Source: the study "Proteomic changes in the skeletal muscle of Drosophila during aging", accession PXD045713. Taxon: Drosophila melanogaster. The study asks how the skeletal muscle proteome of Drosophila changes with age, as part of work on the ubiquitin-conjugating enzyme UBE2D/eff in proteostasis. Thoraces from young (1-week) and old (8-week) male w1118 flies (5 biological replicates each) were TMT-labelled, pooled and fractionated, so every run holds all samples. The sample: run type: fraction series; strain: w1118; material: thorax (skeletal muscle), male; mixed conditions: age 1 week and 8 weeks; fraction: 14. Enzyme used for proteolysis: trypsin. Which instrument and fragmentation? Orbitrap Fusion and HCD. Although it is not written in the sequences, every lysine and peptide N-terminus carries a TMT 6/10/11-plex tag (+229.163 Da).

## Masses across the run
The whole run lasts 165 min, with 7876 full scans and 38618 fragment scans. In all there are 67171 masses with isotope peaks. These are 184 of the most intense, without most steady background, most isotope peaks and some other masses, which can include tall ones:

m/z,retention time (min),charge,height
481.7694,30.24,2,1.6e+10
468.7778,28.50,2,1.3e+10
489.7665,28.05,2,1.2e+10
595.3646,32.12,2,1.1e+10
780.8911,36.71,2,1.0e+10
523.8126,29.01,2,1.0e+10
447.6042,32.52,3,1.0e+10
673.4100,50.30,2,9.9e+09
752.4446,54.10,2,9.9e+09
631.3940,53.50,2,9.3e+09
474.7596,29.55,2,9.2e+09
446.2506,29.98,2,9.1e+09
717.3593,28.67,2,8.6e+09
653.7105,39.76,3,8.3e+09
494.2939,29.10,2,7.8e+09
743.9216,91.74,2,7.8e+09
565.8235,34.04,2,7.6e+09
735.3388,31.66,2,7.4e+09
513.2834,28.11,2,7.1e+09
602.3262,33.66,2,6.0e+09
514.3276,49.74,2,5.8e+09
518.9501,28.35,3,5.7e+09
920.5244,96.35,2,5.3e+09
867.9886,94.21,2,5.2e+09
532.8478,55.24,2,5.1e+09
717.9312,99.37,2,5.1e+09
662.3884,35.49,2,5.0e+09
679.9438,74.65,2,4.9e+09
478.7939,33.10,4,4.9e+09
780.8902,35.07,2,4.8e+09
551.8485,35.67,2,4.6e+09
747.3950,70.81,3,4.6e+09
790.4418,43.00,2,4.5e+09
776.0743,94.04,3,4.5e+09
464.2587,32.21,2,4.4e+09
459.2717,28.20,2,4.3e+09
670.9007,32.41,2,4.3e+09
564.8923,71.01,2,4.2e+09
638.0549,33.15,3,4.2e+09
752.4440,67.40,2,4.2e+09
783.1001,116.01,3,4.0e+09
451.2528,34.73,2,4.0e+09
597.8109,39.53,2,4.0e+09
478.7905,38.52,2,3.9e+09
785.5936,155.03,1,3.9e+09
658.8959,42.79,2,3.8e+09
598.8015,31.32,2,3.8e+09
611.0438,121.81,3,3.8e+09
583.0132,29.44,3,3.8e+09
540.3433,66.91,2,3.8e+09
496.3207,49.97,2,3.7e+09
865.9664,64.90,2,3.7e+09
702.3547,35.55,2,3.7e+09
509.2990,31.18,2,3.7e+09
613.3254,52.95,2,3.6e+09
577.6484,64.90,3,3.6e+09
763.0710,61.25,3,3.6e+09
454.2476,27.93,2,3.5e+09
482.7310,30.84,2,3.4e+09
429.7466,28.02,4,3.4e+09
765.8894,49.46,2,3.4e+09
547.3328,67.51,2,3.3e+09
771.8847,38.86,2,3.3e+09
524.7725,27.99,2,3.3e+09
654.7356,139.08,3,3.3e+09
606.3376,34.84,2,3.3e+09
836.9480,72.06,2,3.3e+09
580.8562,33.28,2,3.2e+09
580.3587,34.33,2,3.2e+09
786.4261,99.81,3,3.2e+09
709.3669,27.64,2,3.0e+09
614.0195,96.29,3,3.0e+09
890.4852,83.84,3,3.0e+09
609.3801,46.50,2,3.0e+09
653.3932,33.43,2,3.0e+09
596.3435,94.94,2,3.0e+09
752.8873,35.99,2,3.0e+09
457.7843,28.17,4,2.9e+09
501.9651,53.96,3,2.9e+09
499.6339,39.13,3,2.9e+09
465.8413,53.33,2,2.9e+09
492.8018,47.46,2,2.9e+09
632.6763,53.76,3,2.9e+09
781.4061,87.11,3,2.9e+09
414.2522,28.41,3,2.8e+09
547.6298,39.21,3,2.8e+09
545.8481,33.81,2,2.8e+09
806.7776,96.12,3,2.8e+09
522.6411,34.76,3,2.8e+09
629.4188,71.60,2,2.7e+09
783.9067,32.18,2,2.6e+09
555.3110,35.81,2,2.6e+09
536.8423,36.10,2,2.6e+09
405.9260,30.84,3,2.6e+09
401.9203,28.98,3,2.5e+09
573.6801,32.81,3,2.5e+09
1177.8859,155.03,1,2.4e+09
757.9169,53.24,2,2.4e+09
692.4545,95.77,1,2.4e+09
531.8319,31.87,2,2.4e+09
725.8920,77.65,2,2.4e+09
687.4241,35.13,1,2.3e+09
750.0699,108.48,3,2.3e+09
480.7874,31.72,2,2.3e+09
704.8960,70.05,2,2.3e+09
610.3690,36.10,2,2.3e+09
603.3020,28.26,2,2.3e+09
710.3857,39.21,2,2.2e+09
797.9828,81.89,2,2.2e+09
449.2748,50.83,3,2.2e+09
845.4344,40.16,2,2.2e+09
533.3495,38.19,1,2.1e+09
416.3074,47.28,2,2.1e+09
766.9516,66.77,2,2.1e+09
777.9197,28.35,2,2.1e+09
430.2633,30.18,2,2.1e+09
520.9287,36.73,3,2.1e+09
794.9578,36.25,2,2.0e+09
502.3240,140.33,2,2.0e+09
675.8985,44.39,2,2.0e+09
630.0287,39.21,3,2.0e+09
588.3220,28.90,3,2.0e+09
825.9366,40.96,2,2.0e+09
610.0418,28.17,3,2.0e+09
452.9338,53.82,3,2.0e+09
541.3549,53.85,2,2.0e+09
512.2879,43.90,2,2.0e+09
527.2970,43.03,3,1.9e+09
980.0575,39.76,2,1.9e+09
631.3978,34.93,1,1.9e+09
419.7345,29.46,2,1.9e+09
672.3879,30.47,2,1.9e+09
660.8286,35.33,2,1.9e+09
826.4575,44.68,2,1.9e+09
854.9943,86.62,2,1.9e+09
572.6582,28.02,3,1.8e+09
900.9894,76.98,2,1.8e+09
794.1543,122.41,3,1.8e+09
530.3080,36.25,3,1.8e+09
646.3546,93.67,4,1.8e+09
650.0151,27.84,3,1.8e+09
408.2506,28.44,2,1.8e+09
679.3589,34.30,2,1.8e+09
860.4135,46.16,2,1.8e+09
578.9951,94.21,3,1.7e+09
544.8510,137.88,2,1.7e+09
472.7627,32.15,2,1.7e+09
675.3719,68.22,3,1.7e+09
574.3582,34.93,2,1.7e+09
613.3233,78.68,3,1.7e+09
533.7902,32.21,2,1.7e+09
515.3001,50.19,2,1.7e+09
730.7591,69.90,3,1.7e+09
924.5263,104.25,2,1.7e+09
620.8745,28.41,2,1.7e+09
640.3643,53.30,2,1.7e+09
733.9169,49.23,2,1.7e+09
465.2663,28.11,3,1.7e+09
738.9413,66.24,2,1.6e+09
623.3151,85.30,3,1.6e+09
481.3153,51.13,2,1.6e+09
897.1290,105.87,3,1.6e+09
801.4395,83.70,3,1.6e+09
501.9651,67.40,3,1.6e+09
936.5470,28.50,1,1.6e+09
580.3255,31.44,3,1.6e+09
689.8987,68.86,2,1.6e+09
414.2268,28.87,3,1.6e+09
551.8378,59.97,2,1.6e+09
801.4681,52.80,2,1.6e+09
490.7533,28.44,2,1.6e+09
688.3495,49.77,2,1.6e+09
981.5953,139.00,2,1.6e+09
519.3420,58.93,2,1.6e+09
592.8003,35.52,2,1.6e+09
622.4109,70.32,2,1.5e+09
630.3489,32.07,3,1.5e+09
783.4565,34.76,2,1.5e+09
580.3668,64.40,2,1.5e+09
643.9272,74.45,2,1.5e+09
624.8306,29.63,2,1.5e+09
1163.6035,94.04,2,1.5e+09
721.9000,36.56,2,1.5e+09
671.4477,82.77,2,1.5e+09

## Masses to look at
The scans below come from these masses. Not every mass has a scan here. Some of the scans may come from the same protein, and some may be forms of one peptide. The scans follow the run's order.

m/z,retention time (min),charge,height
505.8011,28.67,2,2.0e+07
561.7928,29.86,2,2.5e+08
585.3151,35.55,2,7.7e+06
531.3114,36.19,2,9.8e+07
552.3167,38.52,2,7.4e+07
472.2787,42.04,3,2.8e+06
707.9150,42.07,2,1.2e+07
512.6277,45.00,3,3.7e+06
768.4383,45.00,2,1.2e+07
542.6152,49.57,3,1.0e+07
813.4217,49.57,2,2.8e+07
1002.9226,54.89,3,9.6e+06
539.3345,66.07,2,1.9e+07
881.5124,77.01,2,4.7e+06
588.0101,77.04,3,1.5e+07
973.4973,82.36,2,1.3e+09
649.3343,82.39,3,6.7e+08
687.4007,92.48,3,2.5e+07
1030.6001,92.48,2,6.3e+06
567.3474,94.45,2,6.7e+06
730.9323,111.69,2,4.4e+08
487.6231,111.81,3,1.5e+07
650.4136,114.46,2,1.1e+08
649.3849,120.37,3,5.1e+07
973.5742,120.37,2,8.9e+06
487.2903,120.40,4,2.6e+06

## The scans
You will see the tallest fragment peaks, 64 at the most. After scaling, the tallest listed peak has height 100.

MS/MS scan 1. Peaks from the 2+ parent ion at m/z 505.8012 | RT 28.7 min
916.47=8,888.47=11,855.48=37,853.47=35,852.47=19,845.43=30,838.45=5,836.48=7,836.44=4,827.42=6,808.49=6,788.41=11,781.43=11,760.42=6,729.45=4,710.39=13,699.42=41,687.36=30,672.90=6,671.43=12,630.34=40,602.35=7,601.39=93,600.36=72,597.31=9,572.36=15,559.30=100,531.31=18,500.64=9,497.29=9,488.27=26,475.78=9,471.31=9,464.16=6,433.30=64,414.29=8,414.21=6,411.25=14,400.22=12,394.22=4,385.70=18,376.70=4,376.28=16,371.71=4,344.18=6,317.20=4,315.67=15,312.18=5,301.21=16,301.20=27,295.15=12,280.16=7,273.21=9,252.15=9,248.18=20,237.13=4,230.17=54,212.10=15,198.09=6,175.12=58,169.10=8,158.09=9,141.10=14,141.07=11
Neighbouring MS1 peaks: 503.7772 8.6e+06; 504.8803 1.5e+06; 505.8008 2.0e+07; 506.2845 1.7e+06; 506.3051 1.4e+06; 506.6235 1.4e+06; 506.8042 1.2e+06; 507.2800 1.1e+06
Identified fragments:
| m/z | ion |
|---|---|
| 158.09 | y1-NH3 |
| 175.12 | y1 |
| 230.17 | tag ion |
| 273.21 | a1 |
| 295.15 | y2-NH3 |
| 301.21 | b1 |
| 312.18 | y2 |
| 394.22 | y3-NH3 |
| 411.25 | y3 |
| 414.29 | b2 |
| 471.31 | b3 |
| 497.29 | prec-NH3++ |
| 572.36 | a4 |
| 597.31 | y5 |
| 600.36 | b4 |
| 671.43 | a5 |
| 699.42 | b5 |
| 710.39 | y6 |
| 808.49 | a6 |
| 836.48 | b6 |
Leading candidate: ALGEVHR (98%)

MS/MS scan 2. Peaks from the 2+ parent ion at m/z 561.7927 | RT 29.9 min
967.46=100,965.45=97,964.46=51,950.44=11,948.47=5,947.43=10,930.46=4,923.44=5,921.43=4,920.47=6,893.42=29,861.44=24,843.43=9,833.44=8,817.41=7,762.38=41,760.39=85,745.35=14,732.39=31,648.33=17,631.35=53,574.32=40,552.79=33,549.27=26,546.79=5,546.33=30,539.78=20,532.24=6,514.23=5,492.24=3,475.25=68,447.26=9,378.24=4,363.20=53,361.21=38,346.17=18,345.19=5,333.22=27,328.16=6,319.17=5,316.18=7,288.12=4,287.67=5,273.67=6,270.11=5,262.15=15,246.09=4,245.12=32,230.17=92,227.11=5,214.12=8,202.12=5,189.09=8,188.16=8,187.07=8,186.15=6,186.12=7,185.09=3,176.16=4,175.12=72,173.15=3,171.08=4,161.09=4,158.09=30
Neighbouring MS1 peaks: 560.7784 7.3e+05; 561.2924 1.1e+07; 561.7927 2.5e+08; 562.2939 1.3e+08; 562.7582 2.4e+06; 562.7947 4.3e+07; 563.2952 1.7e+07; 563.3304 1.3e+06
Identified fragments:
| m/z | ion |
|---|---|
| 158.09 | y1-NH3 |
| 161.09 | int. TS-CO |
| 171.08 | int. TS-H2O |
| 175.12 | y1 |
| 186.12 | int. NV-CO |
| 187.07 | int. GE |
| 189.09 | int. TS |
| 214.12 | int. NV |
| 230.17 | tag ion |
| 245.12 | y2-NH3 |
| 262.15 | y2 |
| 270.11 | int. GET-H2O |
| 288.12 | int. GET |
| 333.22 | a1 |
| 345.19 | y3-H2O |
| 346.17 | y3-NH3 |
| 361.21 | b1 |
| 363.20 | y3 |
| 447.26 | a2 |
| 475.25 | b2 |
| 492.24 | y4 |
| 532.24 | y5-NH3 |
| 546.33 | a3 |
| 549.27 | y5 |
| 552.79 | prec-H2O++ |
| 574.32 | b3 |
| 631.35 | b4 |
| 648.33 | y6 |
| 732.39 | a5 |
| 745.35 | y7-NH3 |
| 760.39 | b5 |
| 762.38 | y7 |
| 833.44 | a6 |
| 843.43 | b6-H2O |
| 861.44 | b6 |
| 920.47 | a7 |
| 930.46 | b7-H2O |
| 948.47 | b7 |
Leading candidate: MNVGETSR (99%)

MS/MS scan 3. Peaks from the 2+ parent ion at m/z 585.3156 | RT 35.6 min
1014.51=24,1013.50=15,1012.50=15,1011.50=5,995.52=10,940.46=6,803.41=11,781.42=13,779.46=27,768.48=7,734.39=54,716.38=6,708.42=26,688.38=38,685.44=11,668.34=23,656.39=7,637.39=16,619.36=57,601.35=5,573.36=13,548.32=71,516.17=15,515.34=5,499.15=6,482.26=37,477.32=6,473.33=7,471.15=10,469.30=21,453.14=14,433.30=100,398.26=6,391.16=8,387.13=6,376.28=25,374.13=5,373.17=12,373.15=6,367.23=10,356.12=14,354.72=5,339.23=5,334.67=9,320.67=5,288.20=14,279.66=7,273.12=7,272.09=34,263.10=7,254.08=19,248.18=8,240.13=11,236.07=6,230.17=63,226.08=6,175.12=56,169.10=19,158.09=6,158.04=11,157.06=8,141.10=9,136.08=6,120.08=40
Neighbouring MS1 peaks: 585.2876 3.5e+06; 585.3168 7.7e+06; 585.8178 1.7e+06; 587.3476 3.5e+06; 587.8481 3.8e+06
Identified fragments:
| m/z | ion |
|---|---|
| 158.09 | y1-NH3 |
| 175.12 | y1 |
| 230.17 | tag ion |
| 273.12 | y2-NH3 |
| 339.23 | a1 |
| 367.23 | b1 |
| 482.26 | b2 |
| 668.34 | b3 |
| 688.38 | y5 |
| 781.42 | b4 |
| 803.41 | y6 |
| 995.52 | b6 |
Leading candidate: HDWIVDR (99%)

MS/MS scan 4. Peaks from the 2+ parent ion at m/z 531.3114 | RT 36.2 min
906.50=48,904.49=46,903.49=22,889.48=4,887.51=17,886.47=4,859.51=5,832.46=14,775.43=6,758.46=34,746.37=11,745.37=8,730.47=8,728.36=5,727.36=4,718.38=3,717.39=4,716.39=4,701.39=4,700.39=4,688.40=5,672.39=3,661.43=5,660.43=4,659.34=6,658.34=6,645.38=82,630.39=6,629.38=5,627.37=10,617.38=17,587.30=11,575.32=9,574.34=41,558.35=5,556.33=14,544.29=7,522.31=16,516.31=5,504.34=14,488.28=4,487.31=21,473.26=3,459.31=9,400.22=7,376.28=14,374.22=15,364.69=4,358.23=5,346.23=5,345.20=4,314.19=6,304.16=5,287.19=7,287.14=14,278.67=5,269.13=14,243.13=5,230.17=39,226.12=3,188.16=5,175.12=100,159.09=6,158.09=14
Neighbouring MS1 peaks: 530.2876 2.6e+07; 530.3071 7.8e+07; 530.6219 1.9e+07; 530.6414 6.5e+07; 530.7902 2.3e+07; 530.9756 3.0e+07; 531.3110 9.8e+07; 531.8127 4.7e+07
Identified fragments:
| m/z | ion |
|---|---|
| 158.09 | y1-NH3 |
| 175.12 | y1 |
| 230.17 | tag ion |
| 243.13 | int. LE |
| 287.14 | y2-NH3 |
| 287.19 | b1 |
| 304.16 | y2 |
| 346.23 | a2 |
| 374.22 | b2 |
| 400.22 | y3-NH3 |
| 459.31 | a3 |
| 487.31 | b3 |
| 488.28 | y4 |
| 522.31 | prec-H2O++ |
| 556.33 | b4-H2O |
| 574.34 | b4 |
| 575.32 | y5 |
| 617.38 | a5 |
| 627.37 | b5-H2O |
| 645.38 | b5 |
| 688.40 | y6 |
| 730.47 | a6 |
| 758.46 | b6 |
| 775.43 | y7 |
| 859.51 | a7 |
| 887.51 | b7 |
Leading candidate: GSISALER (99%)
Apparently also in the isolation window: QADNSLAGVQK (3+), giving y1 376.28, y2 504.34, b3 544.29, b4 658.34, y4 660.43, b5 745.37

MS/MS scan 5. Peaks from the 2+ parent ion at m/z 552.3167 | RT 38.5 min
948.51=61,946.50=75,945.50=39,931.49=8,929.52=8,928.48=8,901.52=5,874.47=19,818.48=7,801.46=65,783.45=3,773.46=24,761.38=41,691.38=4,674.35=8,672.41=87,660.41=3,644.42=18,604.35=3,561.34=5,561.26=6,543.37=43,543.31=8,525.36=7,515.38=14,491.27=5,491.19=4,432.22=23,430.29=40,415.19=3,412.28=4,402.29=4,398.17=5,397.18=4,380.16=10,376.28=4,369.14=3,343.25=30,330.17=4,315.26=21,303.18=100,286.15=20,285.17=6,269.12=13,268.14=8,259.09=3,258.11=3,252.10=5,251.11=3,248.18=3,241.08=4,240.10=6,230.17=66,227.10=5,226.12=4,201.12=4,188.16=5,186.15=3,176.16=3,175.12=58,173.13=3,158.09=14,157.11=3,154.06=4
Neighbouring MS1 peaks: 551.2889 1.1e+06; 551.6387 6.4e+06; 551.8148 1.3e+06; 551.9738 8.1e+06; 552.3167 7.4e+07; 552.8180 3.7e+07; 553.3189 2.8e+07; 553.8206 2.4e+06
Identified fragments:
| m/z | ion |
|---|---|
| 157.11 | y1-H2O |
| 158.09 | y1-NH3 |
| 173.13 | int. SL-CO |
| 175.12 | y1 |
| 201.12 | int. SL |
| 230.17 | tag ion |
| 240.10 | int. EQ-H2O |
| 241.08 | int. EE-H2O |
| 258.11 | int. EQ |
| 259.09 | int. EE |
| 285.17 | y2-H2O |
| 286.15 | y2-NH3 |
| 303.18 | y2 |
| 315.26 | a1 |
| 330.17 | int. SLE |
| 343.25 | b1 |
| 402.29 | a2 |
| 412.28 | b2-H2O |
| 415.19 | y3-NH3 |
| 430.29 | b2 |
| 432.22 | y3 |
| 515.38 | a3 |
| 525.36 | b3-H2O |
| 543.31 | prec-H2O++ |
| 543.37 | b3 |
| 561.26 | y4 |
| 644.42 | a4 |
| 672.41 | b4 |
| 674.35 | y5 |
| 761.38 | y6 |
| 773.46 | a5 |
| 783.45 | b5-H2O |
| 801.46 | b5 |
| 901.52 | a6 |
| 929.52 | b6 |
Leading candidate: LSLEEQR (99%)

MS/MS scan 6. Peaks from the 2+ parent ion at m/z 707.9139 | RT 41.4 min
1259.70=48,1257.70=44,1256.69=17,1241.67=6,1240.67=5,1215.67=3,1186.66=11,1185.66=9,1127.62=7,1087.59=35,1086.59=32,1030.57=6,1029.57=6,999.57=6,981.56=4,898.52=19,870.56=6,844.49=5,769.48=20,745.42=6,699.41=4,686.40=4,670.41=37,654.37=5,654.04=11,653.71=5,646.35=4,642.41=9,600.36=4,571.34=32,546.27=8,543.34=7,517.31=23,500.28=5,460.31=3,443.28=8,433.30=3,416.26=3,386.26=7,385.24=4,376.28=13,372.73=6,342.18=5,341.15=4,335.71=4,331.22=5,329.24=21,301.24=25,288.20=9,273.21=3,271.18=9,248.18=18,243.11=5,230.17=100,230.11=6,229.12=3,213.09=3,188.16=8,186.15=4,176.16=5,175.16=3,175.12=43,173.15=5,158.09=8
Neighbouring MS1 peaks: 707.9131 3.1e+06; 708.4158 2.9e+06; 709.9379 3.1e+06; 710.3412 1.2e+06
Identified fragments:
| m/z | ion |
|---|---|
| 158.09 | y1-NH3 |
| 175.12 | y1 |
| 229.12 | int. VE |
| 230.11 | int. TQ |
| 230.17 | tag ion |
| 243.11 | int. GGQ |
| 271.18 | y2-NH3 |
| 288.20 | y2 |
| 301.24 | a1 |
| 329.24 | b1 |
| 342.18 | int. GGQV |
| 386.26 | b2 |
| 416.26 | y3 |
| 443.28 | b3 |
| 500.28 | y4-NH3 |
| 517.31 | y4 |
| 543.34 | a4 |
| 571.34 | b4 |
| 642.41 | a5 |
| 646.35 | y5 |
| 670.41 | b5 |
| 745.42 | y6 |
| 769.48 | b6 |
| 844.49 | y7 |
| 898.52 | b7 |
| 981.56 | b8-H2O |
| 999.57 | b8 |
| 1029.57 | y9 |
| 1030.57 | y9 isotope |
| 1086.59 | y10 |
| 1087.59 | y10 isotope |
| 1127.62 | b9 |
Leading candidate: VGGQVVETQIR (99%)

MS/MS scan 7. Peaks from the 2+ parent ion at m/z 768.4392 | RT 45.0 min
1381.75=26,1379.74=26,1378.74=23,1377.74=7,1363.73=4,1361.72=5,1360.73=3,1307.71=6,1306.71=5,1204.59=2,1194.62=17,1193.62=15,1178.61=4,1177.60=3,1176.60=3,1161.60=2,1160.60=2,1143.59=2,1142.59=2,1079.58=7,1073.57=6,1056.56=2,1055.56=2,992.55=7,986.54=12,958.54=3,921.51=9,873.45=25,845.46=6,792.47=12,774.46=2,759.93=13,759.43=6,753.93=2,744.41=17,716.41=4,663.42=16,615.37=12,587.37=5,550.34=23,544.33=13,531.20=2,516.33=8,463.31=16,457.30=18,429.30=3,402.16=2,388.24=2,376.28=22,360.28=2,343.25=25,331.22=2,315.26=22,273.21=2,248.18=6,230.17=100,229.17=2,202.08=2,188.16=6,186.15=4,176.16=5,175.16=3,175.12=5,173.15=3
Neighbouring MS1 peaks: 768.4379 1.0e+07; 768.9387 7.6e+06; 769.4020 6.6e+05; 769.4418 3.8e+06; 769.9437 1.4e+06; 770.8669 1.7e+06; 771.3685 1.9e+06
Identified fragments:
| m/z | ion |
|---|---|
| 202.08 | int. NS |
| 230.17 | tag ion |
| 315.26 | a1 |
| 343.25 | b1 |
| 376.28 | y1 |
| 402.16 | int. NSAE |
| 429.30 | a2 |
| 457.30 | b2 |
| 463.31 | y2 |
| 516.33 | a3 |
| 544.33 | b3 |
| 550.34 | y3 |
| 587.37 | a4 |
| 615.37 | b4 |
| 663.42 | y4 |
| 716.41 | a5 |
| 744.41 | b5 |
| 759.43 | prec-H2O++ |
| 759.93 | prec-NH3++ |
| 774.46 | y5-H2O |
| 792.47 | y5 |
| 845.46 | a6 |
| 873.45 | b6 |
| 921.51 | y6 |
| 958.54 | a7 |
| 986.54 | b7 |
| 992.55 | y7 |
| 1055.56 | b8-H2O |
| 1056.56 | b8-H2O isotope |
| 1073.57 | b8 |
| 1079.58 | y8 |
| 1142.59 | b9-H2O |
| 1143.59 | b9-H2O isotope |
| 1160.60 | b9 |
| 1161.60 | b9 isotope |
| 1176.60 | y9-NH3 |
| 1193.62 | y9 |
| 1194.62 | y9 isotope |
Leading candidate: INSAEELSSK (99%)

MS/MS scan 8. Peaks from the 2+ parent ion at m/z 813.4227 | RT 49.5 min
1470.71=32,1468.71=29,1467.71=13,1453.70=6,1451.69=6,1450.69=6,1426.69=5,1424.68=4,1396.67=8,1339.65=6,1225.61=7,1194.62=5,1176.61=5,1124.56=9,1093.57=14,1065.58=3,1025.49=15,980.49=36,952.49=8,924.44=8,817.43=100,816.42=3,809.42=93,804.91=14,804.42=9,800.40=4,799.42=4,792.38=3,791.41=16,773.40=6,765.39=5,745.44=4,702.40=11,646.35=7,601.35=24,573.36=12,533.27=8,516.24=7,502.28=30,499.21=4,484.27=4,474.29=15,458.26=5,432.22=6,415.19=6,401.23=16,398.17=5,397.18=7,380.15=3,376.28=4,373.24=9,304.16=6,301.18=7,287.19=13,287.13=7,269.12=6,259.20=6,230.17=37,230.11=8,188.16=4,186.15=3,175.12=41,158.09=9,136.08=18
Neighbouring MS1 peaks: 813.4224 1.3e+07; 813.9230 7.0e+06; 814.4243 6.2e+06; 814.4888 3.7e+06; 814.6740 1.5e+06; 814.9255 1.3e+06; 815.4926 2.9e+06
Identified fragments:
| m/z | ion |
|---|---|
| 136.08 | imm. Y |
| 158.09 | y1-NH3 |
| 175.12 | y1 |
| 230.11 | int. TQ |
| 230.17 | tag ion |
| 259.20 | a1 |
| 287.13 | y2-NH3 |
| 287.19 | b1 |
| 304.16 | y2 |
| 373.24 | a2 |
| 380.15 | int. TDY |
| 401.23 | b2 |
| 415.19 | y3-NH3 |
| 432.22 | y3 |
| 474.29 | a3 |
| 484.27 | b3-H2O |
| 502.28 | b3 |
| 516.24 | y4-NH3 |
| 533.27 | y4 |
| 573.36 | a4 |
| 601.35 | b4 |
| 646.35 | y5 |
| 702.40 | b5 |
| 791.41 | y6-H2O |
| 792.38 | y6-NH3 |
| 799.42 | b6-H2O |
| 800.40 | b6-NH3 |
| 804.42 | prec-H2O++ |
| 804.91 | prec-NH3++ |
| 809.42 | y6 |
| 817.43 | b6 |
| 924.44 | y7 |
| 952.49 | a7 |
| 980.49 | b7 |
| 1025.49 | y8 |
| 1065.58 | a8 |
| 1093.57 | b8 |
| 1124.56 | y9 |
| 1176.61 | b9-H2O |
| 1194.62 | b9 |
| 1225.61 | y10 |
| 1339.65 | y11 |
Leading candidate: GNTVTDYLTQER (99%)

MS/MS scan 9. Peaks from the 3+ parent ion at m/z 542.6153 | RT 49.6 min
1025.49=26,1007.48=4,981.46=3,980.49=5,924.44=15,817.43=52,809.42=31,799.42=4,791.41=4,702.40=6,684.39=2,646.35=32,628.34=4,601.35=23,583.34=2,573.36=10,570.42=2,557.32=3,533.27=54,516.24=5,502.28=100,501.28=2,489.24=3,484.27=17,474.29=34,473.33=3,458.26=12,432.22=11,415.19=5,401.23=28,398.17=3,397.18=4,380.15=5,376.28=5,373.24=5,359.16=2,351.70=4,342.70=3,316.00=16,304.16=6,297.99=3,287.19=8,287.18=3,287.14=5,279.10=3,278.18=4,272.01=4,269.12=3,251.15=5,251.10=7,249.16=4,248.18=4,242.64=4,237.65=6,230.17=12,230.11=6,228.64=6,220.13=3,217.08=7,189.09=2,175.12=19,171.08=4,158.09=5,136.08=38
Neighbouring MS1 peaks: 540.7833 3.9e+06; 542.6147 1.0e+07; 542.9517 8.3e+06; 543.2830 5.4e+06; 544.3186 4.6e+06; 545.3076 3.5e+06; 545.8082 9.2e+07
Same neutral mass as scan 8, in a different charge state and at about the same time. Shared peaks include that scan's y1, y2, y3, y4, y5, y6, y7 and y8.
Identified fragments:
| m/z | ion |
|---|---|
| 136.08 | imm. Y |
| 158.09 | y1-NH3 |
| 175.12 | y1 |
| 189.09 | int. TD-CO |
| 217.08 | int. TD |
| 230.11 | int. TQ |
| 230.17 | tag ion |
| 251.10 | int. DY-CO |
| 279.10 | int. DY |
| 287.14 | y2-NH3 |
| 287.19 | b1 |
| 304.16 | y2 |
| 359.16 | int. TQE |
| 373.24 | a2 |
| 380.15 | int. TDY |
| 401.23 | b2 |
| 415.19 | y3-NH3 |
| 432.22 | y3 |
| 474.29 | a3 |
| 484.27 | b3-H2O |
| 502.28 | b3 |
| 516.24 | y4-NH3 |
| 533.27 | y4 |
| 573.36 | a4 |
| 583.34 | b4-H2O |
| 601.35 | b4 |
| 628.34 | y5-H2O |
| 646.35 | y5 |
| 684.39 | b5-H2O |
| 702.40 | b5 |
| 791.41 | y6-H2O |
| 799.42 | b6-H2O |
| 809.42 | y6 |
| 817.43 | b6 |
| 924.44 | y7 |
| 980.49 | b7 |
| 1007.48 | y8-H2O |
| 1025.49 | y8 |
Leading candidate: GNTVTDYLTQER (99%)

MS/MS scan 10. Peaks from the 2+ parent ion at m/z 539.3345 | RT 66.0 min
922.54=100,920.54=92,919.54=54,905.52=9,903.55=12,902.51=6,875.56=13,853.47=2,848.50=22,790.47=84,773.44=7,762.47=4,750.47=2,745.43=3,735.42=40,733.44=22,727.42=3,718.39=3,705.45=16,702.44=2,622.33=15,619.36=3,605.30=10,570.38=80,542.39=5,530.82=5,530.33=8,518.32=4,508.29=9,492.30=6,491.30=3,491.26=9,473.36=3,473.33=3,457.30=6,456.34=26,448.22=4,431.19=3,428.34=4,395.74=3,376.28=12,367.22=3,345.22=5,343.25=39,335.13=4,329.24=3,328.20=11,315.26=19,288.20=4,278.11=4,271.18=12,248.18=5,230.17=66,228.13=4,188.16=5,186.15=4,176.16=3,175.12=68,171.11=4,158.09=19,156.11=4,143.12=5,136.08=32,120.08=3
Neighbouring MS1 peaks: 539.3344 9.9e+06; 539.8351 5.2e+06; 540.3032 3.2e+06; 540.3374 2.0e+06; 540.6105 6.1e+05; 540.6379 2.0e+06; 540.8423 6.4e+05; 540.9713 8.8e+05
Identified fragments:
| m/z | ion |
|---|---|
| 136.08 | imm. Y |
| 143.12 | int. GL-CO |
| 158.09 | y1-NH3 |
| 171.11 | int. GL |
| 175.12 | y1 |
| 228.13 | int. LN |
| 230.17 | tag ion |
| 271.18 | y2-NH3 |
| 278.11 | int. NY |
| 288.20 | y2 |
| 315.26 | a1 |
| 328.20 | y3-NH3 |
| 335.13 | int. NYG |
| 343.25 | b1 |
| 345.22 | y3 |
| 428.34 | a2 |
| 448.22 | int. LNYG |
| 456.34 | b2 |
| 491.26 | y4-NH3 |
| 508.29 | y4 |
| 530.33 | prec-H2O++ |
| 530.82 | prec-NH3++ |
| 542.39 | a3 |
| 570.38 | b3 |
| 605.30 | y5-NH3 |
| 622.33 | y5 |
| 705.45 | a4 |
| 718.39 | y6-NH3 |
| 733.44 | b4 |
| 735.42 | y6 |
| 762.47 | a5 |
| 773.44 | b5-NH3 |
| 790.47 | b5 |
| 875.56 | a6 |
| 903.55 | b6 |
Leading candidate: LLNYGLR (99%)

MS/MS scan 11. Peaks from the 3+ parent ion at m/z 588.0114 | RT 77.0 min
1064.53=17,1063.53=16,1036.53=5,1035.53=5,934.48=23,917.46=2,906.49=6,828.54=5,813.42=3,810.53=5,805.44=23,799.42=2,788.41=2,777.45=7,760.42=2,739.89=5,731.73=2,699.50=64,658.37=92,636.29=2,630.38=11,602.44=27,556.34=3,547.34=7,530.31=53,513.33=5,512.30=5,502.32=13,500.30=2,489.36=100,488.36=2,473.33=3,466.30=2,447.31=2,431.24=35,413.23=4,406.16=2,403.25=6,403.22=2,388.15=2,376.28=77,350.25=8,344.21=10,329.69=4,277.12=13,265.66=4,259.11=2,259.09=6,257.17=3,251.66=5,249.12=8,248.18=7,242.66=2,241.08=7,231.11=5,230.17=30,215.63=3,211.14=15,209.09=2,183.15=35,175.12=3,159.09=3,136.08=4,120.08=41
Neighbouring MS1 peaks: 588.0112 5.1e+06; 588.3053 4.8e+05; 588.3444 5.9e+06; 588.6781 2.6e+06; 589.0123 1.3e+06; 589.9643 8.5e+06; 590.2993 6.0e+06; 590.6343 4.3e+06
Identified fragments:
| m/z | ion |
|---|---|
| 120.08 | imm. F |
| 183.15 | int. PI-CO |
| 211.14 | int. PI |
| 230.17 | tag ion |
| 241.08 | int. EE-H2O |
| 249.12 | int. FE-CO |
| 259.09 | int. EE |
| 259.11 | int. FE-H2O |
| 277.12 | int. FE |
| 344.21 | b1 |
| 350.25 | y4++ |
| 376.28 | y1 |
| 388.15 | int. FEE-H2O |
| 403.25 | a2 |
| 406.16 | int. FEE |
| 413.23 | b2-H2O |
| 431.24 | b2 |
| 489.36 | y2 |
| 502.32 | a3 |
| 512.30 | b3-H2O |
| 530.31 | b3 |
| 602.44 | y3 |
| 630.38 | a4 |
| 658.37 | b4 |
| 699.50 | y4 |
| 777.45 | a5 |
| 788.41 | b5-NH3 |
| 805.44 | b5 |
| 810.53 | y5-H2O |
| 828.54 | y5 |
| 906.49 | a6 |
| 917.46 | b6-NH3 |
| 934.48 | b6 |
| 1035.53 | a7 |
| 1036.53 | a7 isotope |
| 1063.53 | b7 |
| 1064.53 | b7 isotope |
Leading candidate: NSVQFEEPIIK (99%)

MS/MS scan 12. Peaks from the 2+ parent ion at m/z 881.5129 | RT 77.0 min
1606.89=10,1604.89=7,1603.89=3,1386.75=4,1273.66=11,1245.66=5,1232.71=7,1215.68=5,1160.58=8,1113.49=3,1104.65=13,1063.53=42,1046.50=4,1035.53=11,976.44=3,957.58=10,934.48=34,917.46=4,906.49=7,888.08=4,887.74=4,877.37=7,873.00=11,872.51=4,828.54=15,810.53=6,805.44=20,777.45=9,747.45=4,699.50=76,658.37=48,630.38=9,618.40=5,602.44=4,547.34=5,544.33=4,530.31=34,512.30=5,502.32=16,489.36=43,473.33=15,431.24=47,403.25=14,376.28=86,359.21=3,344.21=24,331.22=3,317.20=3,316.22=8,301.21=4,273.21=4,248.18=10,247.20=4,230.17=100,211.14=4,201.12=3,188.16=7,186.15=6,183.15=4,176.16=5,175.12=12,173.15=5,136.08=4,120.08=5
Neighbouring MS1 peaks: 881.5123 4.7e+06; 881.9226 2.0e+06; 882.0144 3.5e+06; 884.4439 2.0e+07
The same neutral mass as scan 11, at another charge and at about the same time. The peaks in common include scan 11's b5, b6, b7, y1, y2, y3, y4 and y5.
Identified fragments:
| m/z | ion |
|---|---|
| 120.08 | imm. F |
| 183.15 | int. PI-CO |
| 211.14 | int. PI |
| 230.17 | tag ion |
| 316.22 | a1 |
| 344.21 | b1 |
| 376.28 | y1 |
| 403.25 | a2 |
| 431.24 | b2 |
| 489.36 | y2 |
| 502.32 | a3 |
| 512.30 | b3-H2O |
| 530.31 | b3 |
| 602.44 | y3 |
| 630.38 | a4 |
| 658.37 | b4 |
| 699.50 | y4 |
| 777.45 | a5 |
| 805.44 | b5 |
| 810.53 | y5-H2O |
| 828.54 | y5 |
| 872.51 | prec-H2O++ |
| 873.00 | prec-NH3++ |
| 906.49 | a6 |
| 917.46 | b6-NH3 |
| 934.48 | b6 |
| 957.58 | y6 |
| 1035.53 | a7 |
| 1046.50 | b7-NH3 |
| 1063.53 | b7 |
| 1104.65 | y7 |
| 1160.58 | b8 |
| 1215.68 | y8-NH3 |
| 1232.71 | y8 |
| 1245.66 | a9 |
| 1273.66 | b9 |
| 1386.75 | b10 |
Leading candidate: NSVQFEEPIIK (99%)

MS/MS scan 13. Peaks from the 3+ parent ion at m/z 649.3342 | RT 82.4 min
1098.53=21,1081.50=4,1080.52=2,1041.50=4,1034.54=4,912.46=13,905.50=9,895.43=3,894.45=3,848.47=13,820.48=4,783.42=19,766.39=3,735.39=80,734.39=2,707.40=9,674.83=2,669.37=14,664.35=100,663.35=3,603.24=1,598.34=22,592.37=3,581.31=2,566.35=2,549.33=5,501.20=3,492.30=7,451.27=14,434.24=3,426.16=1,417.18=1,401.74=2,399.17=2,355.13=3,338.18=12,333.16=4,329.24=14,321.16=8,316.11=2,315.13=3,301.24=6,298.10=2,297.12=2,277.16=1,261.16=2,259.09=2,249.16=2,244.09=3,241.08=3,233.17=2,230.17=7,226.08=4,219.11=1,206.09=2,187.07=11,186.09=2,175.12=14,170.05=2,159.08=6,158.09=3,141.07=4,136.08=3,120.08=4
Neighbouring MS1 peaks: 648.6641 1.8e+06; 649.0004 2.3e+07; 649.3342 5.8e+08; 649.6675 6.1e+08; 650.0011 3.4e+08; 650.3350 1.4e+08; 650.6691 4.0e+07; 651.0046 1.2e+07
Identified fragments:
| m/z | ion |
|---|---|
| 120.08 | imm. F |
| 136.08 | imm. Y |
| 158.09 | y1-NH3 |
| 159.08 | int. DA-CO |
| 175.12 | y1 |
| 186.09 | int. NA |
| 187.07 | int. DA |
| 219.11 | int. AF |
| 226.08 | int. EN-H2O |
| 230.17 | tag ion |
| 233.17 | int. FL-CO |
| 241.08 | int. EE-H2O |
| 244.09 | int. EN |
| 249.16 | int. LY-CO |
| 259.09 | int. EE |
| 261.16 | int. FL |
| 277.16 | int. LY |
| 297.12 | int. ENA-H2O |
| 298.10 | int. GEE-H2O |
| 301.24 | a1 |
| 315.13 | int. ENA |
| 316.11 | int. GEE |
| 321.16 | y2-NH3 |
| 329.24 | b1 |
| 333.16 | int. NAF |
| 338.18 | y2 |
| 434.24 | y3-NH3 |
| 451.27 | y3 |
| 492.30 | b2 |
| 549.33 | b3 |
| 581.31 | y4-NH3 |
| 598.34 | y4 |
| 664.35 | b4 |
| 669.37 | y5 |
| 707.40 | a5 |
| 735.39 | b5 |
| 766.39 | y6-NH3 |
| 783.42 | y6 |
| 820.48 | a6 |
| 848.47 | b6 |
| 894.45 | y7-H2O |
| 895.43 | y7-NH3 |
| 905.50 | b7 |
| 912.46 | y7 |
| 1034.54 | b8 |
| 1041.50 | y8 |
| 1080.52 | y9-H2O |
| 1081.50 | y9-NH3 |
| 1098.53 | y9 |
Leading candidate: VYGDAIGEENAFLYR (99%)

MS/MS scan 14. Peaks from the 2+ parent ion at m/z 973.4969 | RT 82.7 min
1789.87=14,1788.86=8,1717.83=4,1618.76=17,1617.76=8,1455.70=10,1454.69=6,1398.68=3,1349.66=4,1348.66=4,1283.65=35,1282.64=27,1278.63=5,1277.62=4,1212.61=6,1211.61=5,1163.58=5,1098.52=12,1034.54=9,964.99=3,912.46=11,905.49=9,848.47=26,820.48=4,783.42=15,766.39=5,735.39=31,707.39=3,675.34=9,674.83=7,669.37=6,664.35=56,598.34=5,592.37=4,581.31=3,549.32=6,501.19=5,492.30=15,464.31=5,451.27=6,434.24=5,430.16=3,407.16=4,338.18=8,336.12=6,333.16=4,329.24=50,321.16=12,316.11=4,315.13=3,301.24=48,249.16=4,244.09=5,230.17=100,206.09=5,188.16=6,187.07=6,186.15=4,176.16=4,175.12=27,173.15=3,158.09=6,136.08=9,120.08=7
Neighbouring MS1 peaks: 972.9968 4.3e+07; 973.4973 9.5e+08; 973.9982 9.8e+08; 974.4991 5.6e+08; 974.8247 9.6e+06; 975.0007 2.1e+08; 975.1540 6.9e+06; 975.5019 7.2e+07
The same neutral mass as scan 13, in a different charge state and at about the same time. Shared peaks include scan 13's y1, y2, y3, y4, y5, y6, y7 and y9.
Identified fragments:
| m/z | ion |
|---|---|
| 120.08 | imm. F |
| 136.08 | imm. Y |
| 158.09 | y1-NH3 |
| 175.12 | y1 |
| 187.07 | int. DA |
| 230.17 | tag ion |
| 244.09 | int. EN |
| 301.24 | a1 |
| 315.13 | int. ENA |
| 316.11 | int. GEE |
| 321.16 | y2-NH3 |
| 329.24 | b1 |
| 333.16 | int. NAF |
| 336.12 | int. YGD |
| 338.18 | y2 |
| 407.16 | int. YGDA |
| 430.16 | int. GEEN |
| 434.24 | y3-NH3 |
| 451.27 | y3 |
| 464.31 | a2 |
| 492.30 | b2 |
| 549.32 | b3 |
| 581.31 | y4-NH3 |
| 598.34 | y4 |
| 664.35 | b4 |
| 669.37 | y5 |
| 707.39 | a5 |
| 735.39 | b5 |
| 766.39 | y6-NH3 |
| 783.42 | y6 |
| 820.48 | a6 |
| 848.47 | b6 |
| 905.49 | b7 |
| 912.46 | y7 |
| 1034.54 | b8 |
| 1098.52 | y9 |
| 1163.58 | b9 |
| 1211.61 | y10 |
| 1212.61 | y10 isotope |
| 1277.62 | b10 |
| 1278.63 | b10 isotope |
| 1282.64 | y11 |
| 1283.65 | y11 isotope |
| 1348.66 | b11 |
| 1349.66 | b11 isotope |
| 1454.69 | y13 |
| 1455.70 | y13 isotope |
| 1617.76 | y14 |
Leading candidate: VYGDAIGEENAFLYR (99%)

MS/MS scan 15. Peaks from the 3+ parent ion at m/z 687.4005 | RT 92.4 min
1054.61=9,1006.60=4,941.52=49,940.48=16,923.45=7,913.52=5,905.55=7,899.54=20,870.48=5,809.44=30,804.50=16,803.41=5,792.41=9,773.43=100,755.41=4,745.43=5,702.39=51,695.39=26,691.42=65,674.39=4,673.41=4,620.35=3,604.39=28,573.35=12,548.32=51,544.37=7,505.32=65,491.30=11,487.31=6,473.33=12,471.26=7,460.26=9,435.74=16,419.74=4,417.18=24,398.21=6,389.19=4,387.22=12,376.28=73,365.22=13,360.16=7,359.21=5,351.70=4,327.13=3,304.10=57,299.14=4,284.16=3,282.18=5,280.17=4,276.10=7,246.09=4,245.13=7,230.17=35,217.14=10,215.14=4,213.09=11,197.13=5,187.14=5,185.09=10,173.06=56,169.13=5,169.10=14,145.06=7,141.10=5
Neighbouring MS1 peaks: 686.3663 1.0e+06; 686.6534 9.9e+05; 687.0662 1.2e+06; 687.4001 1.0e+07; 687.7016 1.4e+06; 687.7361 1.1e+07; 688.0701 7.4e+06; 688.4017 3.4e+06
Identified fragments:
| m/z | ion |
|---|---|
| 141.10 | int. AP-CO |
| 169.10 | int. AP |
| 187.14 | int. TI-CO |
| 197.13 | int. TI-H2O |
| 215.14 | int. TI |
| 230.17 | tag ion |
| 282.18 | int. PAL |
| 359.21 | b1 |
| 376.28 | y1 |
| 460.26 | b2 |
| 487.31 | y2-H2O |
| 505.32 | y2 |
| 573.35 | b3 |
| 604.39 | y3 |
| 673.41 | y4-H2O |
| 674.39 | y4-NH3 |
| 691.42 | y4 |
| 702.39 | b4 |
| 745.43 | a5 |
| 755.41 | b5-H2O |
| 773.43 | b5 |
| 804.50 | y5 |
| 870.48 | b6 |
| 905.55 | y6 |
| 913.52 | a7 |
| 941.52 | b7 |
| 1006.60 | y7 |
| 1054.61 | b8 |
Leading candidate: ETIEAPALTTLSVEK (99%)

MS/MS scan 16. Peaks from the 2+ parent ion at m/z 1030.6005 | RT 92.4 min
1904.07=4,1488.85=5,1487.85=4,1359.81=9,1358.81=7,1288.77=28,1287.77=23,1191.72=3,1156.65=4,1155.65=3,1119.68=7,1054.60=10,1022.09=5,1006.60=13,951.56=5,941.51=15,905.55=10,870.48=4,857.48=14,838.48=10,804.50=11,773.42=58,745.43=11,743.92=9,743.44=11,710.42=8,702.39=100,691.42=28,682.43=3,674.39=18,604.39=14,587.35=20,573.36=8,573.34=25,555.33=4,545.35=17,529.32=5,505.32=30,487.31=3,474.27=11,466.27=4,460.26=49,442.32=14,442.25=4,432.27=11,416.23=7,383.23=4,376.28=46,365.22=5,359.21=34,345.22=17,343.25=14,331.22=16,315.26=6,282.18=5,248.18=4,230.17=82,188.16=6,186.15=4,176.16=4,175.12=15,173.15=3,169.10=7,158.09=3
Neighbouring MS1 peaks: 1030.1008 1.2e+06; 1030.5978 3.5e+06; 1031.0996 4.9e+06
The same neutral mass as scan 15, at another charge and at about the same time. Recurring here: that scan's b8, y1, y2, y3, y4, y5, y6 and y7.
Identified fragments:
| m/z | ion |
|---|---|
| 169.10 | int. AP |
| 230.17 | tag ion |
| 282.18 | int. PAL |
| 331.22 | a1 |
| 359.21 | b1 |
| 376.28 | y1 |
| 383.23 | int. PALT |
| 432.27 | a2 |
| 442.25 | b2-H2O |
| 460.26 | b2 |
| 487.31 | y2-H2O |
| 505.32 | y2 |
| 545.35 | a3 |
| 555.33 | b3-H2O |
| 573.34 | b3 |
| 604.39 | y3 |
| 674.39 | y4-NH3 |
| 691.42 | y4 |
| 702.39 | b4 |
| 745.43 | a5 |
| 773.42 | b5 |
| 804.50 | y5 |
| 870.48 | b6 |
| 905.55 | y6 |
| 941.51 | b7 |
| 1006.60 | y7 |
| 1054.60 | b8 |
| 1119.68 | y8 |
| 1155.65 | b9 |
| 1156.65 | b9 isotope |
| 1287.77 | y10 |
| 1288.77 | y10 isotope |
| 1358.81 | y11 |
| 1359.81 | y11 isotope |
| 1487.85 | y12 |
| 1488.85 | y12 isotope |
Leading candidate: ETIEAPALTTLSVEK (99%)

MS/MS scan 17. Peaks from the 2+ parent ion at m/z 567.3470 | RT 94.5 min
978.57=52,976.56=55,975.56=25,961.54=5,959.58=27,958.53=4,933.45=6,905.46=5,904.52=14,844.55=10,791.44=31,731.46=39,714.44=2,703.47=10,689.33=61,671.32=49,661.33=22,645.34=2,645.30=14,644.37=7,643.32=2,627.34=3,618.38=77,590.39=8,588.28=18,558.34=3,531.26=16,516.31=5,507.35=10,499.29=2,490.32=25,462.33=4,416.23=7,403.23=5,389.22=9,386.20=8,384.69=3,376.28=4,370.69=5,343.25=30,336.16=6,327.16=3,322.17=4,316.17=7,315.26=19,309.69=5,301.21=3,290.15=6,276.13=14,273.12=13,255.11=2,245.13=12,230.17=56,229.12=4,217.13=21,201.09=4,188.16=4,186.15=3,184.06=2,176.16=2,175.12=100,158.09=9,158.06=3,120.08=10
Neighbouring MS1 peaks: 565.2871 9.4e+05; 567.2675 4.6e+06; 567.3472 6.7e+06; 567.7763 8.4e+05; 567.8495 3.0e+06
Identified fragments:
| m/z | ion |
|---|---|
| 120.08 | imm. F |
| 158.09 | y1-NH3 |
| 175.12 | y1 |
| 229.12 | int. LD |
| 230.17 | tag ion |
| 273.12 | y2-NH3 |
| 276.13 | int. FQ |
| 290.15 | y2 |
| 315.26 | a1 |
| 343.25 | b1 |
| 386.20 | y3-NH3 |
| 389.22 | int. FQI |
| 403.23 | y3 |
| 462.33 | a2 |
| 490.32 | b2 |
| 499.29 | y4-NH3 |
| 516.31 | y4 |
| 558.34 | prec-H2O++ |
| 590.39 | a3 |
| 618.38 | b3 |
| 627.34 | y5-NH3 |
| 644.37 | y5 |
| 703.47 | a4 |
| 714.44 | b4-NH3 |
| 731.46 | b4 |
| 791.44 | y6 |
| 844.55 | b5 |
| 959.58 | b6 |
Leading candidate: LFQILDR (99%)

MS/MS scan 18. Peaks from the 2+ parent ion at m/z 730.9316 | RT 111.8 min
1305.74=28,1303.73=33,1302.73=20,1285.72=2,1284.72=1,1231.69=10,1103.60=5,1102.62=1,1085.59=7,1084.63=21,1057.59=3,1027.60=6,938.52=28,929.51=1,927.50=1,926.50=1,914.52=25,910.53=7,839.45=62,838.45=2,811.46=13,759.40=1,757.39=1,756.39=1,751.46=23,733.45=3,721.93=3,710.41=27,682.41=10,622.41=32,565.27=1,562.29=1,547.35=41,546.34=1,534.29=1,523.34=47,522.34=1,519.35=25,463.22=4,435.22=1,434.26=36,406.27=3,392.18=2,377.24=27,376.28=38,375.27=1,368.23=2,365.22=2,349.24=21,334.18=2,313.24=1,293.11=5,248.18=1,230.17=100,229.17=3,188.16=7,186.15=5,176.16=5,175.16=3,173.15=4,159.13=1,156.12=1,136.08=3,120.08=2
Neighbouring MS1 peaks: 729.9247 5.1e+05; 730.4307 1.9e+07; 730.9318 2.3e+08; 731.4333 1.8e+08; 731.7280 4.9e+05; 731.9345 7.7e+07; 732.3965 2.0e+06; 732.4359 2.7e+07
Identified fragments:
| m/z | ion |
|---|---|
| 120.08 | imm. F |
| 136.08 | imm. Y |
| 230.17 | tag ion |
| 293.11 | int. YE |
| 334.18 | int. GLY |
| 349.24 | a1 |
| 376.28 | y1 |
| 377.24 | b1 |
| 392.18 | int. YEV |
| 406.27 | a2 |
| 434.26 | b2 |
| 463.22 | int. GLYE |
| 519.35 | a3 |
| 523.34 | y2 |
| 547.35 | b3 |
| 622.41 | y3 |
| 682.41 | a4 |
| 710.41 | b4 |
| 721.93 | prec-H2O++ |
| 733.45 | y4-H2O |
| 751.46 | y4 |
| 811.46 | a5 |
| 839.45 | b5 |
| 910.53 | a6 |
| 914.52 | y5 |
| 938.52 | b6 |
| 1027.60 | y6 |
| 1057.59 | a7 |
| 1084.63 | y7 |
| 1085.59 | b7 |
Leading candidate: FGLYEVFK (99%)

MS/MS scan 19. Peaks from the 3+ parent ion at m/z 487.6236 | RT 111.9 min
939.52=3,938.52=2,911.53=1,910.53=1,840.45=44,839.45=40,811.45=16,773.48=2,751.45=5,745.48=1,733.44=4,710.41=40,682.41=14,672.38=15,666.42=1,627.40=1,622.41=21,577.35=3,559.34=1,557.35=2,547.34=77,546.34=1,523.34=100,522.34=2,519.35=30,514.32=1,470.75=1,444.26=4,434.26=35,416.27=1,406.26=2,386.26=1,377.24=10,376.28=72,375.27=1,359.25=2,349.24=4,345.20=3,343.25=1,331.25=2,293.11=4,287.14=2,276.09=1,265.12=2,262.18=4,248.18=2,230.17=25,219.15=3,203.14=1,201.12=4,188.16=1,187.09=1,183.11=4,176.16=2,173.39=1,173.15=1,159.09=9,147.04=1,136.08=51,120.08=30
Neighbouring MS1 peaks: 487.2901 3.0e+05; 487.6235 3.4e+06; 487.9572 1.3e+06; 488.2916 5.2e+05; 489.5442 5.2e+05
Same neutral mass as scan 18, in a different charge state and at about the same time. Recurring here: that scan's b3, b4, b5, b6, y1, y2, y3 and y4.
Identified fragments:
| m/z | ion |
|---|---|
| 120.08 | imm. F |
| 136.08 | imm. Y |
| 230.17 | tag ion |
| 262.18 | y2++ |
| 265.12 | int. YE-CO |
| 293.11 | int. YE |
| 349.24 | a1 |
| 359.25 | y1-NH3 |
| 376.28 | y1 |
| 377.24 | b1 |
| 406.26 | a2 |
| 434.26 | b2 |
| 519.35 | a3 |
| 523.34 | y2 |
| 547.34 | b3 |
| 622.41 | y3 |
| 682.41 | a4 |
| 710.41 | b4 |
| 733.44 | y4-H2O |
| 751.45 | y4 |
| 811.45 | a5 |
| 839.45 | b5 |
| 910.53 | a6 |
| 911.53 | a6 isotope |
| 938.52 | b6 |
Leading candidate: FGLYEVFK (99%)

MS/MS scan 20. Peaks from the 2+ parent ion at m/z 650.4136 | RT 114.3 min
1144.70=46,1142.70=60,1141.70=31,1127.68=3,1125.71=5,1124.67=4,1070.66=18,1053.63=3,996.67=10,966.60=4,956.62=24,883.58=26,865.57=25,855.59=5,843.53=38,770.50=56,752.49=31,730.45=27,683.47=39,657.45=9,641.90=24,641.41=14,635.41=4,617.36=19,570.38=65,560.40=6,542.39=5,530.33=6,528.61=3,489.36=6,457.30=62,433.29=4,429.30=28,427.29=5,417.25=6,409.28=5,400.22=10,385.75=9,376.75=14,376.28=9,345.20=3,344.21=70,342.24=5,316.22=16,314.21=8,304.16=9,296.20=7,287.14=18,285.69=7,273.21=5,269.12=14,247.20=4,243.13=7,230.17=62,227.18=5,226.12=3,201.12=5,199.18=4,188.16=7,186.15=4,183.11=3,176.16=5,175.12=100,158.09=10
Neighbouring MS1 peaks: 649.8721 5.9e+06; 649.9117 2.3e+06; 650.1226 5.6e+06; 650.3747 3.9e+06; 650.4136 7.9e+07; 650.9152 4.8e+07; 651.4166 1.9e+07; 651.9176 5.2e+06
Identified fragments:
| m/z | ion |
|---|---|
| 158.09 | y1-NH3 |
| 175.12 | y1 |
| 183.11 | int. IS-H2O |
| 199.18 | int. II-CO |
| 201.12 | int. IS |
| 227.18 | int. II |
| 230.17 | tag ion |
| 243.13 | int. IE |
| 287.14 | y2-NH3 |
| 296.20 | int. IIS-H2O |
| 304.16 | y2 |
| 314.21 | int. IIS |
| 316.22 | a1 |
| 344.21 | b1 |
| 400.22 | y3-NH3 |
| 417.25 | y3 |
| 427.29 | int. IIIS |
| 429.30 | a2 |
| 457.30 | b2 |
| 530.33 | y4 |
| 542.39 | a3 |
| 570.38 | b3 |
| 617.36 | y5 |
| 641.41 | prec-H2O++ |
| 641.90 | prec-NH3++ |
| 683.47 | b4 |
| 730.45 | y6 |
| 752.49 | b5-H2O |
| 770.50 | b5 |
| 843.53 | y7 |
| 855.59 | a6 |
| 865.57 | b6-H2O |
| 883.58 | b6 |
| 956.62 | y8 |
| 996.67 | b7 |
| 1125.71 | b8 |
Leading candidate: NIIISLIER (99%)

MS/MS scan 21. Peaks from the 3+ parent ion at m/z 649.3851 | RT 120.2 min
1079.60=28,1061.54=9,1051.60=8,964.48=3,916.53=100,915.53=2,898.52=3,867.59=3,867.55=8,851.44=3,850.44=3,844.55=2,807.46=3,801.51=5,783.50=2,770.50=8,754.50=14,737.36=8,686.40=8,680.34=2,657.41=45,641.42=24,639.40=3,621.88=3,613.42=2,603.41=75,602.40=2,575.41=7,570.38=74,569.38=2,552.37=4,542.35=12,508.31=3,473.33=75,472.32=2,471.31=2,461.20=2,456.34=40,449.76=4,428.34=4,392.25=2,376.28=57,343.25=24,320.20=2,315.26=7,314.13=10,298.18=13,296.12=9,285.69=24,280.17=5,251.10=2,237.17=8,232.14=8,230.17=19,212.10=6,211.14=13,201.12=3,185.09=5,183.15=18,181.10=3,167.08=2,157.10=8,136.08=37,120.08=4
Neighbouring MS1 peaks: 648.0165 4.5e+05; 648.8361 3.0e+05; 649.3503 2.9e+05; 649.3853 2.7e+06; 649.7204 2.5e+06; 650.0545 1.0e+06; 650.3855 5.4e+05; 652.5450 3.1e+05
Identified fragments:
| m/z | ion |
|---|---|
| 120.08 | imm. F |
| 136.08 | imm. Y |
| 157.10 | int. SP-CO |
| 167.08 | int. SP-H2O |
| 183.15 | int. PL-CO |
| 185.09 | int. SP |
| 201.12 | int. LS |
| 211.14 | int. PL |
| 230.17 | tag ion |
| 237.17 | y2++ |
| 280.17 | int. PLS-H2O |
| 285.69 | y3++ |
| 296.12 | int. PTD-H2O |
| 298.18 | int. PLS |
| 314.13 | int. PTD |
| 315.26 | a1 |
| 320.20 | y4-H2O++ |
| 343.25 | b1 |
| 376.28 | y1 |
| 428.34 | a2 |
| 456.34 | b2 |
| 461.20 | int. FPTD |
| 473.33 | y2 |
| 552.37 | y3-H2O |
| 570.38 | y3 |
| 575.41 | a3 |
| 603.41 | b3 |
| 639.40 | y4-H2O |
| 657.41 | y4 |
| 770.50 | y5 |
| 783.50 | b5-H2O |
| 801.51 | b5 |
| 867.55 | y6 |
| 898.52 | b6-H2O |
| 916.53 | b6 |
| 1051.60 | a7 |
| 1079.60 | b7 |
Leading candidate: LIFPTDYPLSPPK (99%)

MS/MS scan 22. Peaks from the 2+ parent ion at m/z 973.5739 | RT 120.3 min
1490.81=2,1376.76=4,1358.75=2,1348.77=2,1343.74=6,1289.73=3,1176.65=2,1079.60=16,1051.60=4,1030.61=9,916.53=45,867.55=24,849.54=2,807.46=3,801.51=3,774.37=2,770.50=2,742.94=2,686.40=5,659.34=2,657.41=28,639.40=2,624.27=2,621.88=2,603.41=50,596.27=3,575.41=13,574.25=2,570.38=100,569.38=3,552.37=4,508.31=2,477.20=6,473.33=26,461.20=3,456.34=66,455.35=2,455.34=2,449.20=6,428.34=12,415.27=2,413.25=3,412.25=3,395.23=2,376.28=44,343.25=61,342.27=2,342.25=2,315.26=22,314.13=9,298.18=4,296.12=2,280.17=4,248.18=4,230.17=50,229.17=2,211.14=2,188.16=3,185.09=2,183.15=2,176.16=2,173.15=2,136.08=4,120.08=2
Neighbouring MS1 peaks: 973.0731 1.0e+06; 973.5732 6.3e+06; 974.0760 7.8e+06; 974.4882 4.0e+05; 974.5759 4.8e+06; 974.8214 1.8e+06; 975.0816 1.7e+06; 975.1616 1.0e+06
The same neutral mass as scan 21, at another charge and at about the same time. The peaks in common include scan 21's b6, b7, y1, y2, y3, y4, y5 and y6.
Identified fragments:
| m/z | ion |
|---|---|
| 120.08 | imm. F |
| 136.08 | imm. Y |
| 183.15 | int. PL-CO |
| 185.09 | int. SP |
| 211.14 | int. PL |
| 230.17 | tag ion |
| 280.17 | int. PLS-H2O |
| 296.12 | int. PTD-H2O |
| 298.18 | int. PLS |
| 314.13 | int. PTD |
| 315.26 | a1 |
| 343.25 | b1 |
| 376.28 | y1 |
| 395.23 | int. PLSP |
| 428.34 | a2 |
| 456.34 | b2 |
| 461.20 | int. FPTD |
| 473.33 | y2 |
| 477.20 | int. PTDY |
| 552.37 | y3-H2O |
| 570.38 | y3 |
| 574.25 | int. PTDYP |
| 575.41 | a3 |
| 603.41 | b3 |
| 639.40 | y4-H2O |
| 657.41 | y4 |
| 770.50 | y5 |
| 801.51 | b5 |
| 849.54 | y6-H2O |
| 867.55 | y6 |
| 916.53 | b6 |
| 1030.61 | y7 |
| 1051.60 | a7 |
| 1079.60 | b7 |
| 1176.65 | b8 |
| 1289.73 | b9 |
| 1343.74 | y10 |
| 1348.77 | a10 |
| 1358.75 | b10-H2O |
| 1376.76 | b10 |
| 1490.81 | y11 |
Leading candidate: LIFPTDYPLSPPK (99%)

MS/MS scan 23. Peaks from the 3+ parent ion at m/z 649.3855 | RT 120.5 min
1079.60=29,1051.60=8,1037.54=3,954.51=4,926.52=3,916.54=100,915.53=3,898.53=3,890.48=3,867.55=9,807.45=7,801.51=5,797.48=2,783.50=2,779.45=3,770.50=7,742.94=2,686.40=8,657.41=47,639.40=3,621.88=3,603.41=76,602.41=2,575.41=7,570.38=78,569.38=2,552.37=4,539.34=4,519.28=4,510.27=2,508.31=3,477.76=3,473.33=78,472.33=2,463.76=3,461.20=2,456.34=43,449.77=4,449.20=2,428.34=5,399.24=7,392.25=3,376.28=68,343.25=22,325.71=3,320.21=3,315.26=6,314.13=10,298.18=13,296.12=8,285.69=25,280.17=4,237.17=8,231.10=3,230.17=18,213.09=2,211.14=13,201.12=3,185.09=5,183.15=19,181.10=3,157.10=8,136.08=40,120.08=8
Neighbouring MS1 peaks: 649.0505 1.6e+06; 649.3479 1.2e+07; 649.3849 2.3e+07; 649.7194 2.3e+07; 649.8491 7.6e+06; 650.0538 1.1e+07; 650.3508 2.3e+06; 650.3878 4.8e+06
Same precursor as scan 21 and at about the same time. Shared peaks include scan 21's y1, y2, y2++, y3, y3++, y4, y5 and y6.
Identified fragments:
| m/z | ion |
|---|---|
| 120.08 | imm. F |
| 136.08 | imm. Y |
| 157.10 | int. SP-CO |
| 183.15 | int. PL-CO |
| 185.09 | int. SP |
| 201.12 | int. LS |
| 211.14 | int. PL |
| 230.17 | tag ion |
| 237.17 | y2++ |
| 280.17 | int. PLS-H2O |
| 285.69 | y3++ |
| 296.12 | int. PTD-H2O |
| 298.18 | int. PLS |
| 314.13 | int. PTD |
| 315.26 | a1 |
| 320.21 | y4-H2O++ |
| 343.25 | b1 |
| 376.28 | y1 |
| 428.34 | a2 |
| 456.34 | b2 |
| 461.20 | int. FPTD |
| 473.33 | y2 |
| 552.37 | y3-H2O |
| 570.38 | y3 |
| 575.41 | a3 |
| 603.41 | b3 |
| 639.40 | y4-H2O |
| 657.41 | y4 |
| 770.50 | y5 |
| 783.50 | b5-H2O |
| 801.51 | b5 |
| 867.55 | y6 |
| 898.53 | b6-H2O |
| 916.54 | b6 |
| 1051.60 | a7 |
| 1079.60 | b7 |
Leading candidate: LIFPTDYPLSPPK (99%)

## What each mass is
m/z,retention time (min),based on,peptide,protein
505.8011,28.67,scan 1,ALGEVHR,mRRF2
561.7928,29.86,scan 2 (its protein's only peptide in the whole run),MNVGETSR,Fkbp59 (rests on one peptide)
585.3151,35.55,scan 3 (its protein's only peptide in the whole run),HDWIVDR,Cchl (rests on one peptide)
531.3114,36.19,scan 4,GSISALER,mRRF2
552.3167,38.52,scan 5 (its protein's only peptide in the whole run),LSLEEQR,EG:100G10.4 (rests on one peptide)
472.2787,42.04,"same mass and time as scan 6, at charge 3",VGGQVVETQIR,mRRF2
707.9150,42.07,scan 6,VGGQVVETQIR,mRRF2
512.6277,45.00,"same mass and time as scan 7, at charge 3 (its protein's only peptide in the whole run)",INSAEELSSK,Vps33B (rests on one peptide)
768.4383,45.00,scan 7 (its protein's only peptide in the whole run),INSAEELSSK,Vps33B (rests on one peptide)
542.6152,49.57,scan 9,GNTVTDYLTQER,mRRF2
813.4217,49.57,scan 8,GNTVTDYLTQER,mRRF2
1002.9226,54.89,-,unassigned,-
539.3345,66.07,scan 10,LLNYGLR,Mdr65
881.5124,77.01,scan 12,NSVQFEEPIIK,Mdr65
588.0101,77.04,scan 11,NSVQFEEPIIK,Mdr65
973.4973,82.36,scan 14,VYGDAIGEENAFLYR,Mpcp1
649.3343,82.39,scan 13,VYGDAIGEENAFLYR,Mpcp1
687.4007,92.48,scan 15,ETIEAPALTTLSVEK,mRRF2
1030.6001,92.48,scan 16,ETIEAPALTTLSVEK,mRRF2
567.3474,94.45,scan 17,LFQILDR,Mdr65
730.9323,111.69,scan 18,FGLYEVFK,Mpcp1
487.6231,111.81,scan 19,FGLYEVFK,Mpcp1
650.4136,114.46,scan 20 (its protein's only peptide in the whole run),NIIISLIER,RE65032p (Q6AWP5) (rests on one peptide)
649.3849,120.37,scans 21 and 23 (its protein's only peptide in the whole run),LIFPTDYPLSPPK,Ubc7 (rests on one peptide)
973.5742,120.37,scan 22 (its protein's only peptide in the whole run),LIFPTDYPLSPPK,Ubc7 (rests on one peptide)
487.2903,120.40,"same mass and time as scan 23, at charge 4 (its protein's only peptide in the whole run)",LIFPTDYPLSPPK,Ubc7 (rests on one peptide)

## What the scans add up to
- Scans 1, 4, 6, 8, 9, 15 and 16: 5 peptides of Ribosome-releasing factor 2, mitochondrial (mRRF2, Q9VCX4). These scans cover residues 62-80, 527-541, 590-597 and 601-611 of its 740 residues.
- Scans 10, 11, 12 and 17: 3 peptides of Multidrug resistance protein homolog 65 (Mdr65, Q00748). These scans cover residues 396-402, 684-694 and 1028-1034 of its 1302 residues.
- Scans 13, 14, 18 and 19: 2 peptides of Phosphate carrier protein, mitochondrial (Mpcp1, Q7JUS9). These scans cover residues 148-155 and 157-171 of its 374 residues.